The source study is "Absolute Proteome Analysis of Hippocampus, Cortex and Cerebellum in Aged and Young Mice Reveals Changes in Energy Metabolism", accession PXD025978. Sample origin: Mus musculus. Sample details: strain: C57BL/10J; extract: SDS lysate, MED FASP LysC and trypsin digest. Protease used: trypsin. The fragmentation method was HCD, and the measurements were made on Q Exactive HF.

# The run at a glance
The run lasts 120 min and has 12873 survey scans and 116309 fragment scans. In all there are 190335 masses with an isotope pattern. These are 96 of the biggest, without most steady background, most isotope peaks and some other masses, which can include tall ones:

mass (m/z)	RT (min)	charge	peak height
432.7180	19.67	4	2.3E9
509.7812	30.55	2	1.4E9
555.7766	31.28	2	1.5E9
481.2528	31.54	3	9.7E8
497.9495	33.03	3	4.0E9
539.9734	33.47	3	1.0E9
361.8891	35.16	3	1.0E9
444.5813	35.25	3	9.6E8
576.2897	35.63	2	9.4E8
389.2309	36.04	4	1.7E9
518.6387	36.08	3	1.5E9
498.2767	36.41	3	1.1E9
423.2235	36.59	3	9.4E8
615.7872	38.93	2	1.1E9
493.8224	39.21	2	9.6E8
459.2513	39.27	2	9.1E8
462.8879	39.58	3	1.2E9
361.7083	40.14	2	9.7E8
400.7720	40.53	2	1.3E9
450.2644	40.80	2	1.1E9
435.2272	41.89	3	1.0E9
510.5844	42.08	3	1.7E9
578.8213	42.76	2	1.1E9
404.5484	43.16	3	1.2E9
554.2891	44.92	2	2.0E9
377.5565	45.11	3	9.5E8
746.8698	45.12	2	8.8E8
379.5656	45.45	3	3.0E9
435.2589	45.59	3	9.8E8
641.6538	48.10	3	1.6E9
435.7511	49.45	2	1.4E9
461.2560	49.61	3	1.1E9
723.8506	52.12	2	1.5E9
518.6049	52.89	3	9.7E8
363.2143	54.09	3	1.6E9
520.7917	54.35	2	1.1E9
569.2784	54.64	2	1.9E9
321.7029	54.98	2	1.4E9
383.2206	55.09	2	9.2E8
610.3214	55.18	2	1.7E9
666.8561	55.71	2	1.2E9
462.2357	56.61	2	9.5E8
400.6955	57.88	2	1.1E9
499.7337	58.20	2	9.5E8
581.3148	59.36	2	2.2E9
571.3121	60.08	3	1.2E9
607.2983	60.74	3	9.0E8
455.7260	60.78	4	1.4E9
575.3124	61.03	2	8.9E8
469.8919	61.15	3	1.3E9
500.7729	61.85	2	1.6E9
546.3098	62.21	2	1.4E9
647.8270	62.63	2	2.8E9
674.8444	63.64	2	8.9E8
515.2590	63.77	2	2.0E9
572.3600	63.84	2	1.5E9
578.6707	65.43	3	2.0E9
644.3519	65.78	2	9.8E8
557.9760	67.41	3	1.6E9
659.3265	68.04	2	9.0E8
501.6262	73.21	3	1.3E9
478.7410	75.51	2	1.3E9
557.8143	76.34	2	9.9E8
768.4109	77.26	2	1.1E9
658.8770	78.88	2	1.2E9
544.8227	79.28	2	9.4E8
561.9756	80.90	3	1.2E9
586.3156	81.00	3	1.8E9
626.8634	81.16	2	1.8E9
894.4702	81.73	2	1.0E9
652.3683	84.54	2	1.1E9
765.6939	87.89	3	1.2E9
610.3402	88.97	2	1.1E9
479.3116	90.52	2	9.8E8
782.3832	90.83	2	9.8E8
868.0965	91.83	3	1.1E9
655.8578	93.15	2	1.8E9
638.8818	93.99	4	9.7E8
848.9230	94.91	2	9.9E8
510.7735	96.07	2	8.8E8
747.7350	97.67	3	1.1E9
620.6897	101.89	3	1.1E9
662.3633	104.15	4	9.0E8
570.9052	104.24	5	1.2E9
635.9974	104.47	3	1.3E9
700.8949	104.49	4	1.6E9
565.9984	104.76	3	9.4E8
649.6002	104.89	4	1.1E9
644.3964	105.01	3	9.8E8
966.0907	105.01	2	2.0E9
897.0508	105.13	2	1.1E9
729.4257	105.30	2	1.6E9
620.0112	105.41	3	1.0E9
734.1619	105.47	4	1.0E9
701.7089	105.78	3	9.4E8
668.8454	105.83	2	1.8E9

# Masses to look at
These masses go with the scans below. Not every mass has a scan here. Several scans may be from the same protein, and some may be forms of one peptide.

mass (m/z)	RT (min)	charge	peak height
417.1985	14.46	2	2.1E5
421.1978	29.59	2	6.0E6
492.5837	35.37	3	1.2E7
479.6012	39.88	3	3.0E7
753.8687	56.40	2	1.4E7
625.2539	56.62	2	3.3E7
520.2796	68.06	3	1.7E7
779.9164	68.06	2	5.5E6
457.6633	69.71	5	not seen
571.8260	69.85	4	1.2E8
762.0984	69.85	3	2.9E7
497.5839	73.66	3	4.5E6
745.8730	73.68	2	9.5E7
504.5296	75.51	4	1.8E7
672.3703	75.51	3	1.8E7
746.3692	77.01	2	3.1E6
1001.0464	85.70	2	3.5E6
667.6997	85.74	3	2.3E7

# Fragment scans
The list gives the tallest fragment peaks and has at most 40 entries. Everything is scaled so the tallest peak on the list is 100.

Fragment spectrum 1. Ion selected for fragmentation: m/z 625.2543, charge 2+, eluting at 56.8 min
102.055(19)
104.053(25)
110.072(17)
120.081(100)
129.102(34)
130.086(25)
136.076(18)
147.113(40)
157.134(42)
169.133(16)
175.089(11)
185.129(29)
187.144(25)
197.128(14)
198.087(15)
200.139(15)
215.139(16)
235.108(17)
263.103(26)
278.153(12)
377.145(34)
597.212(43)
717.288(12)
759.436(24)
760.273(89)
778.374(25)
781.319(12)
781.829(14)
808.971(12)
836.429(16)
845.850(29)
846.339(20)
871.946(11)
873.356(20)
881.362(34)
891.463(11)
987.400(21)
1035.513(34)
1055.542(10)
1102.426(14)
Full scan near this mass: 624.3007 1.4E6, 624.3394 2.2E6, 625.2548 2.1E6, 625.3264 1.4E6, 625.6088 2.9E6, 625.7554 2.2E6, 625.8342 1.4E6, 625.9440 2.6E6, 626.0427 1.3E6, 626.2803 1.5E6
Likeliest peptide: FDNLYCCRES - 99%
Protein: S-adenosylhomocysteine hydrolase-like protein 1 (Ahcyl1, Q80SW1) (or a close relative)
Identified fragments: immonium E at 102.055 | immonium F at 120.081 | immonium Y at 136.076 | a2 at 235.108 | b2 at 263.103 | b3 at 377.145 | y5 at 597.212 | y6 at 760.273 | y7 at 873.356 | y8 at 987.400 | y9 at 1102.426

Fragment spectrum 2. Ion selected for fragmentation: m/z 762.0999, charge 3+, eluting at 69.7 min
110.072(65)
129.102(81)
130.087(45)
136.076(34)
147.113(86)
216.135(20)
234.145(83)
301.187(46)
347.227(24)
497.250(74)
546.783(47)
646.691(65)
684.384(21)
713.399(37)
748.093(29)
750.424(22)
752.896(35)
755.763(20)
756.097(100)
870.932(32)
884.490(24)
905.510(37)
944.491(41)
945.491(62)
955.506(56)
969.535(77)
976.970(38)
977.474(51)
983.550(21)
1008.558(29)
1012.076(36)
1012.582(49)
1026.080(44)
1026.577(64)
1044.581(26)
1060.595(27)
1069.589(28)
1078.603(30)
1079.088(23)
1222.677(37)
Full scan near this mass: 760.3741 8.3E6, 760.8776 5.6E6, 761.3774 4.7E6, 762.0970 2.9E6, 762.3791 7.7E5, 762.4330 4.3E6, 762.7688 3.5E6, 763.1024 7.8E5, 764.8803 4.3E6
Likeliest peptide: IRGIVEESVTGVHRLYQLSK - 90%
Protein: S-adenosylhomocysteine hydrolase-like protein 1 (Ahcyl1, Q80SW1)
Identified fragments: immonium H at 110.072 | y1-H2O at 129.102 | y1-NH3 at 130.087 | immonium Y at 136.076 | y1 at 147.113 | y2-H2O at 216.135 | y2 at 234.145 | y3 at 347.227 | prec-H2O+++ at 756.097 | b8 at 884.490 | b16++ at 905.510 | b17++ at 969.535 | b9 at 983.550 | b18++ at 1026.080 | y8-H2O at 1026.577 | y8 at 1044.581 | b19-H2O++ at 1060.595 | b19++ at 1069.589 | b12-H2O at 1222.677

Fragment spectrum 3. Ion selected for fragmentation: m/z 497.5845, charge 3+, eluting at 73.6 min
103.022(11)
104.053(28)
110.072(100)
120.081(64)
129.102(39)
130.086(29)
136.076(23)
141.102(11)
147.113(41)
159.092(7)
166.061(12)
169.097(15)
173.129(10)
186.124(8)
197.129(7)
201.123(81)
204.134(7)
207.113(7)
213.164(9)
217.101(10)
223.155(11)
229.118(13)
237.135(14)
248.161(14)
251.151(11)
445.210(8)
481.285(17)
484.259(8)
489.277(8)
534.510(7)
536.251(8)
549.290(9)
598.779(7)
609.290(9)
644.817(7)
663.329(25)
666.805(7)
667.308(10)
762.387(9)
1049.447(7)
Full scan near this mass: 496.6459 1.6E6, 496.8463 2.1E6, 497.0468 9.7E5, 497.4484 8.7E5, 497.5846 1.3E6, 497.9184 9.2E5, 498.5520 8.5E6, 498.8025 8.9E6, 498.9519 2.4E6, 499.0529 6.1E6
Likeliest peptide: LCVPAMNVNDSVTK - 99%
Protein: S-adenosylhomocysteine hydrolase-like protein 1 (Ahcyl1, Q80SW1) (or a close relative)
Identified fragments: immonium M at 104.053 | y1-H2O at 129.102 | y1-NH3 at 130.086 | y1 at 147.113 | b2 at 217.101 | y2 at 248.161 | b5 at 484.259 | y5 at 549.290 | y6 at 663.329

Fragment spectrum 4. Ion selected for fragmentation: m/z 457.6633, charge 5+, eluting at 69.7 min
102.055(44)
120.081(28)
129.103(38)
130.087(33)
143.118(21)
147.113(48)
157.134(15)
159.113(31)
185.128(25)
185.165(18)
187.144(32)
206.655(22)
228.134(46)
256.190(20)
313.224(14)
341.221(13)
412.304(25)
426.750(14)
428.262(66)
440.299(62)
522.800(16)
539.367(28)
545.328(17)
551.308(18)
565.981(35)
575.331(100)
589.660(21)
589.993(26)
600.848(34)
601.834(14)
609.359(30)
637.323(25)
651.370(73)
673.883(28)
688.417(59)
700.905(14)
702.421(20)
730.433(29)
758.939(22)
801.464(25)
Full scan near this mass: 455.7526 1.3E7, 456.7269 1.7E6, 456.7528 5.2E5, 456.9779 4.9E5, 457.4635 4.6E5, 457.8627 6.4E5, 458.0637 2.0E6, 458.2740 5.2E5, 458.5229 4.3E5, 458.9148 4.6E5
Likeliest peptide: IRGIVEESVTGVHRLYQLSK - 90%
Protein: S-adenosylhomocysteine hydrolase-like protein 1 (Ahcyl1, Q80SW1)
Identified fragments: immonium E at 102.055 | y1-H2O at 129.103 | y1-NH3 at 130.087 | y1 at 147.113 | a4 at 412.304 | b4 at 440.299 | y8++ at 522.800 | b5 at 539.367 | y10++ at 600.848 | y11++ at 651.370 | y12++ at 700.905

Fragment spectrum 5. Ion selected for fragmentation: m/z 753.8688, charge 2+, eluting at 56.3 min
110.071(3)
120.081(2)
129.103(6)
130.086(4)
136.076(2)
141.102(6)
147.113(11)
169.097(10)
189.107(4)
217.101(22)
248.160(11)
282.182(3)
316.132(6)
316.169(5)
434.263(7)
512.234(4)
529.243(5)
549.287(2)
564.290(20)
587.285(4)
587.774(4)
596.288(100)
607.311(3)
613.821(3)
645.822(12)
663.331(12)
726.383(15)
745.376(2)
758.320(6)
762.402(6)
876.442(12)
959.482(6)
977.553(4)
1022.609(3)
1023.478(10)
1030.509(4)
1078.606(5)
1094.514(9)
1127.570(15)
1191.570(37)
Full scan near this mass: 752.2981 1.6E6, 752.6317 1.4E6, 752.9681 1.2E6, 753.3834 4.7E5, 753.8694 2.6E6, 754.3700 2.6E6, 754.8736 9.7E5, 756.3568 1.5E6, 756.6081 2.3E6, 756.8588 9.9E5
Compared with scan 3, the neutral mass is about 15.99 Da heavier. Shared peaks include scan 3's b2, y1, y2, y5 and y6.
Likeliest peptide: LCVPAM[+15.9949]NVNDSVTK - 99%
Protein: S-adenosylhomocysteine hydrolase-like protein 1 (Ahcyl1, Q80SW1) (or a close relative)
Identified fragments: y1-H2O at 129.103 | y1-NH3 at 130.086 | int(PA-CO) at 141.102 | y1 at 147.113 | int(PA) at 169.097 | a2 at 189.107 | b2 at 217.101 | y2 at 248.160 | int(PAM[+15.9949]) at 316.132 | b3 at 316.169 | y4 at 434.263 | int(PAM[+15.9949]NV) at 529.243 | y5 at 549.287 | y11-CH4SO++ at 564.290 | y11-H2O++ at 587.285 | y11-NH3++ at 587.774 | y11++ at 596.288 | y12-CH4SO++ at 613.821 | y12++ at 645.822 | y6 at 663.331 | y7-NH3 at 745.376 | y7 at 762.402 | y8 at 876.442 | y9-CH4SO at 959.482 | y9 at 1023.478 | y10 at 1094.514 | y11-CH4SO at 1127.570 | y11 at 1191.570

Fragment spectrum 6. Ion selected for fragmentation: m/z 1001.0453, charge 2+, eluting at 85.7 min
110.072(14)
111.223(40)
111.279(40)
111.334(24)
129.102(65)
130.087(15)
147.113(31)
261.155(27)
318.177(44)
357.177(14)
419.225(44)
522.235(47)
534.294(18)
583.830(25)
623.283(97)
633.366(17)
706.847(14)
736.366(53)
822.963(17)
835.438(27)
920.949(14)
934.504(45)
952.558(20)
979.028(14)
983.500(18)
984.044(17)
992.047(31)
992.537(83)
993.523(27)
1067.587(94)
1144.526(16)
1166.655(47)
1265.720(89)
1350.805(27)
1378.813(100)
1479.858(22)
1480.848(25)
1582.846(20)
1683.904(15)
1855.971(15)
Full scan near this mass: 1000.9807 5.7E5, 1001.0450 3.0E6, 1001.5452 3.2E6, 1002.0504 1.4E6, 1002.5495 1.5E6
Likeliest peptide: LNEVIRQVDVVITCTGNK - 99%
Protein: S-adenosylhomocysteine hydrolase-like protein 1 (Ahcyl1, Q80SW1)
Identified fragments: y1-H2O at 129.102 | y1-NH3 at 130.087 | y1 at 147.113 | y2 at 261.155 | y3 at 318.177 | b3 at 357.177 | y4 at 419.225 | y5 at 522.235 | b9++ at 534.294 | b10++ at 583.830 | y6 at 623.283 | b11++ at 633.366 | y7 at 736.366 | y15++ at 822.963 | y8 at 835.438 | y9 at 934.504 | b8 at 952.558 | prec-H2O++ at 992.047 | prec-NH3++ at 992.537 | b9 at 1067.587 | b10 at 1166.655 | b11 at 1265.720 | a12 at 1350.805 | b12 at 1378.813 | b13 at 1479.858 | b13 13C at 1480.848 | b15 at 1683.904

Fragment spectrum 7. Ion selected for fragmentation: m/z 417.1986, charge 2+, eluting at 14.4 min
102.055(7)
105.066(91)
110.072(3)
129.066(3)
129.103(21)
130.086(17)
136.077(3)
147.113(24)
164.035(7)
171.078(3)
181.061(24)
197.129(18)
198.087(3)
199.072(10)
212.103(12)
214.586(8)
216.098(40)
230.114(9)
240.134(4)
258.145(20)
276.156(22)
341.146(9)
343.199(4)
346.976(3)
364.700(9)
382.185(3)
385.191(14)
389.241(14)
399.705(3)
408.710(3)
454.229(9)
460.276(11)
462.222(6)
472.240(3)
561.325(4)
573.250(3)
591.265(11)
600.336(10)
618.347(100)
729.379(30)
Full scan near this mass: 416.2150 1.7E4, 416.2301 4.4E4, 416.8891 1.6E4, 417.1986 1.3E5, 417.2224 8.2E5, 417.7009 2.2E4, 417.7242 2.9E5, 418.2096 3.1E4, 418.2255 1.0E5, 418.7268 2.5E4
Likeliest peptide: EIEDAEK - 40% / ELEDAEK - 40%
The I/L forms fit the peaks equally well.
Protein: S-adenosylhomocysteine hydrolase-like protein 1 (Ahcyl1, Q80SW1) (or a close relative), if the peptide is right
Identified fragments under the best match: a1 at 102.055 | y1-H2O at 129.103 | y1-NH3 at 130.086 | y1 at 147.113 | y2-H2O at 258.145 | y2 at 276.156 | y4 at 462.222 | y5-H2O at 573.250 | y5 at 591.265

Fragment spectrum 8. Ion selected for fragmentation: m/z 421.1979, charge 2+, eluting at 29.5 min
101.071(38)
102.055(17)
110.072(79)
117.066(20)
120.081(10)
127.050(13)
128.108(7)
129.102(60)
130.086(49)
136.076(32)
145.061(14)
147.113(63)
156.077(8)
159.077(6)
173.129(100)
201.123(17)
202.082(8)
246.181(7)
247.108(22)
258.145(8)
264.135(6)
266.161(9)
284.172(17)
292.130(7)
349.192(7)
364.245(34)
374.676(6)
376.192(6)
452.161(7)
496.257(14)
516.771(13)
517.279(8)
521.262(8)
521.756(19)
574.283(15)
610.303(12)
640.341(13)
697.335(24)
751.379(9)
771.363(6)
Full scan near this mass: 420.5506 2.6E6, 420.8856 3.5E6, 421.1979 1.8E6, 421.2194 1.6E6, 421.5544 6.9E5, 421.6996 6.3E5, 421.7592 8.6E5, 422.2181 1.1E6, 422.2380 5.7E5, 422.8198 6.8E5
Likeliest peptide: GSSNFCVK - 99%
Protein: S-adenosylhomocysteine hydrolase-like protein 1 (Ahcyl1, Q80SW1)
Identified fragments: a2 at 117.066 | immonium F at 120.081 | b2-H2O at 127.050 | y1-H2O at 129.102 | y1-NH3 at 130.086 | b2 at 145.061 | y1 at 147.113 | y2 at 246.181 | y3 at 349.192 | int(SNFC) at 452.161 | y4 at 496.257 | y5 at 610.303 | y6 at 697.335

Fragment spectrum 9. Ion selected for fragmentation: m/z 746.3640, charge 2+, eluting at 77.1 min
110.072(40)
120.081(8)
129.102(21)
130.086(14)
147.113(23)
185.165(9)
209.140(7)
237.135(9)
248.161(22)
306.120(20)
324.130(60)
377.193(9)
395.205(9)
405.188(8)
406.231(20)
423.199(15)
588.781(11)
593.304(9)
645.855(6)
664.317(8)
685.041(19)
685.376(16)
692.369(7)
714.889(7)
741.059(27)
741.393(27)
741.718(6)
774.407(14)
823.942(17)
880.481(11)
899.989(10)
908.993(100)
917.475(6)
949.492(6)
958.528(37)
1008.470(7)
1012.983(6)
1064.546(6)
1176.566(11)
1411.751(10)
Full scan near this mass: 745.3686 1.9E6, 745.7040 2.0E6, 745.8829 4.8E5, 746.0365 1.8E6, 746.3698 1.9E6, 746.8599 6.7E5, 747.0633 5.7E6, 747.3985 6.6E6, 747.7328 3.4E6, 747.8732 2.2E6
Compared with scan 3, this peptide measures about 0.98 Da heavier. Recurring here: that scan's y1 and y2. Moved by the same mass: scan 3's y6 to 664.317.
Likeliest peptide: LCVPAMNVN[+0.9840]DSVTK - 75%
Protein: S-adenosylhomocysteine hydrolase-like protein 1 (Ahcyl1, Q80SW1) (or a close relative), if the peptide is right
Identified fragments: y1-H2O at 129.102 | y1-NH3 at 130.086 | y1 at 147.113 | y2 at 248.161 | y11++ at 588.781 | y6 at 664.317 | y9 at 1008.470 | y11 at 1176.566

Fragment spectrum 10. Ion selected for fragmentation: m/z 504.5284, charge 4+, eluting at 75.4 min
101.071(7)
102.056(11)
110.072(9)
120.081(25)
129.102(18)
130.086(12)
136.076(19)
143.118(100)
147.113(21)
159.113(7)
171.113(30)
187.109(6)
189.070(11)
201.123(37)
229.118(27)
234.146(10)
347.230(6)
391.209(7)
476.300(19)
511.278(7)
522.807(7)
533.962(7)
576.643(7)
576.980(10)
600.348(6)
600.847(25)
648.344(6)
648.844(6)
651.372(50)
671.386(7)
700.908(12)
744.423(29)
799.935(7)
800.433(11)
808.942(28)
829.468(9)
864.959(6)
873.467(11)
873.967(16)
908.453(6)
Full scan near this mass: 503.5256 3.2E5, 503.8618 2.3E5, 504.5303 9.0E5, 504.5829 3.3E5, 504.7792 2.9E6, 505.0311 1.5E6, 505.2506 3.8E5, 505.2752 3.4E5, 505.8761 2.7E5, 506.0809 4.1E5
Compared with scan 2, the neutral mass is about 269.19 Da lighter. The peaks in common include that scan's y1, y2 and y3.
Likeliest peptide: GIVEESVTGVHRLYQLSK - 99%
Protein: S-adenosylhomocysteine hydrolase-like protein 1 (Ahcyl1, Q80SW1) (or a close relative)
Identified fragments: immonium Q at 101.071 | immonium E at 102.056 | immonium H at 110.072 | y1-H2O at 129.102 | y1-NH3 at 130.086 | immonium Y at 136.076 | a2 at 143.118 | y1 at 147.113 | int(SV-CO) at 159.113 | b2 at 171.113 | int(SV) at 187.109 | int(VT) at 201.123 | int(VE) at 229.118 | y2 at 234.146 | y3 at 347.230 | y8++ at 522.807 | y10++ at 600.847 | y11++ at 651.372 | y12++ at 700.908 | y13++ at 744.423 | y14-H2O++ at 799.935 | y14-NH3++ at 800.433 | y14++ at 808.942 | y15-NH3++ at 864.959 | y15++ at 873.467 | y15++ 13C at 873.967

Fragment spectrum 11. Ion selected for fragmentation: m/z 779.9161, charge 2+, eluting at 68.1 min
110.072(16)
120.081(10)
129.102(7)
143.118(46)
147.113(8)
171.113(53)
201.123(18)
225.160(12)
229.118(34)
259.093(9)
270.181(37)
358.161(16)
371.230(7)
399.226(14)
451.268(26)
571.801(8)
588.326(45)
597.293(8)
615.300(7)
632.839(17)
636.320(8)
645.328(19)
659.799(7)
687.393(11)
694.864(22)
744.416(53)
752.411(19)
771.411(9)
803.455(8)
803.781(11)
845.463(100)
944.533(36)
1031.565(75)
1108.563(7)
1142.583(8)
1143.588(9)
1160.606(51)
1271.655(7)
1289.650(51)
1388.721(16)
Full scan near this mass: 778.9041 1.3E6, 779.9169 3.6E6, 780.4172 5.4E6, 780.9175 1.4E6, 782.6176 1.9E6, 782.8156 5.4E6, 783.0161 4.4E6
Likeliest peptide: GIVEESVTGVHRLY - 99%
Protein: S-adenosylhomocysteine hydrolase-like protein 1 (Ahcyl1, Q80SW1) (or a close relative)
Identified fragments: immonium H at 110.072 | a2 at 143.118 | b2 at 171.113 | int(VT) at 201.123 | int(VE) at 229.118 | int(EE) at 259.093 | b3 at 270.181 | int(VEE) at 358.161 | a4 at 371.230 | b4 at 399.226 | y3 at 451.268 | y10-H2O++ at 571.801 | y4 at 588.326 | b6-H2O at 597.293 | b6 at 615.300 | b12++ at 632.839 | y11-H2O++ at 636.320 | y11++ at 645.328 | y5 at 687.393 | y12++ at 694.864 | y6 at 744.416 | y7 at 845.463 | y8 at 944.533 | y9 at 1031.565 | b11 at 1108.563 | y10-NH3 at 1143.588 | y10 at 1160.606 | y11 at 1289.650 | y12 at 1388.721

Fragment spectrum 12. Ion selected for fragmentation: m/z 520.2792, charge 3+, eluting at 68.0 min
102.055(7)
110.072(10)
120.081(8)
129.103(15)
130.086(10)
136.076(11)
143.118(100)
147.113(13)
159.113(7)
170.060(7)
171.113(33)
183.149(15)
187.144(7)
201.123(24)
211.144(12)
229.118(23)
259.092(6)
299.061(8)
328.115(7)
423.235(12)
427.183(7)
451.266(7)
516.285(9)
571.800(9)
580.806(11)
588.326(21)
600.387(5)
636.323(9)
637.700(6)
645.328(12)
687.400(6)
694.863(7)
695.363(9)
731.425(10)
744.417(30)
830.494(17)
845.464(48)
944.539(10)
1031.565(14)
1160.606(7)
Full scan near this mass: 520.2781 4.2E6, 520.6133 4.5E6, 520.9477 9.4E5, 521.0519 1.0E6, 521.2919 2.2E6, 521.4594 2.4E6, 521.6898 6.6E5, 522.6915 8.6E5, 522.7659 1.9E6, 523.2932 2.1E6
The same neutral mass as scan 11, at another charge and at about the same time. Recurring here: that scan's y5, y6, y7, y8, y9, y10, y11++ and y12++.
Likeliest peptide: GIVEESVTGVHRLY - 99%
Protein: S-adenosylhomocysteine hydrolase-like protein 1 (Ahcyl1, Q80SW1) (or a close relative)
Identified fragments: immonium E at 102.055 | immonium H at 110.072 | immonium Y at 136.076 | a2 at 143.118 | b2 at 171.113 | int(VT) at 201.123 | int(VE) at 229.118 | int(EE) at 259.092 | y7++ at 423.235 | y3 at 451.266 | y9++ at 516.285 | y10-H2O++ at 571.800 | y10++ at 580.806 | y4 at 588.326 | y11-H2O++ at 636.323 | y11++ at 645.328 | y5 at 687.400 | y12++ at 694.863 | y12++ 13C at 695.363 | y6 at 744.417 | y7 at 845.464 | y8 at 944.539 | y9 at 1031.565 | y10 at 1160.606

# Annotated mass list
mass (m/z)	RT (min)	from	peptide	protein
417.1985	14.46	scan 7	EIEDAEK (only a guess)	Ahcyl1 (or a close relative), if the peptide is right
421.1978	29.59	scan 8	GSSNFCVK	Ahcyl1
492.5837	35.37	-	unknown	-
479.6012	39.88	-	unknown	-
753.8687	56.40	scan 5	LCVPAM[+15.9949]NVNDSVTK	Ahcyl1 (or a close relative)
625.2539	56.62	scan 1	FDNLYCCRES	Ahcyl1 (or a close relative)
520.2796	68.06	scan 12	GIVEESVTGVHRLY	Ahcyl1 (or a close relative)
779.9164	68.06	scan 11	GIVEESVTGVHRLY	Ahcyl1 (or a close relative)
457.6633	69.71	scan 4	IRGIVEESVTGVHRLYQLSK	Ahcyl1
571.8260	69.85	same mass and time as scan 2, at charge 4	IRGIVEESVTGVHRLYQLSK	Ahcyl1
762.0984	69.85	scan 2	IRGIVEESVTGVHRLYQLSK	Ahcyl1
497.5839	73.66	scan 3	LCVPAMNVNDSVTK	Ahcyl1 (or a close relative)
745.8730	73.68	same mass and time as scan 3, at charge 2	LCVPAMNVNDSVTK	Ahcyl1 (or a close relative)
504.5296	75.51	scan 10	GIVEESVTGVHRLYQLSK	Ahcyl1 (or a close relative)
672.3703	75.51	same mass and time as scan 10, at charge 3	GIVEESVTGVHRLYQLSK	Ahcyl1 (or a close relative)
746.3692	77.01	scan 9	LCVPAMNVN[+0.9840]DSVTK (uncertain)	Ahcyl1 (or a close relative), if the peptide is right
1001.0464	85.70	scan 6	LNEVIRQVDVVITCTGNK	Ahcyl1
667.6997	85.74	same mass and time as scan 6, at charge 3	LNEVIRQVDVVITCTGNK	Ahcyl1

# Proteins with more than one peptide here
- Scans 1, 2, 3, 4, 5, 6, 8, 10, 11 and 12: 7 peptides of S-adenosylhomocysteine hydrolase-like protein 1 (Ahcyl1, Q80SW1). These scans cover residues 101-108, 248-267, 271-284, 287-296 and 360-377 of its 530 residues. 4 of the peptides could also come from a close relative. Scans 7 and 9 may belong here too.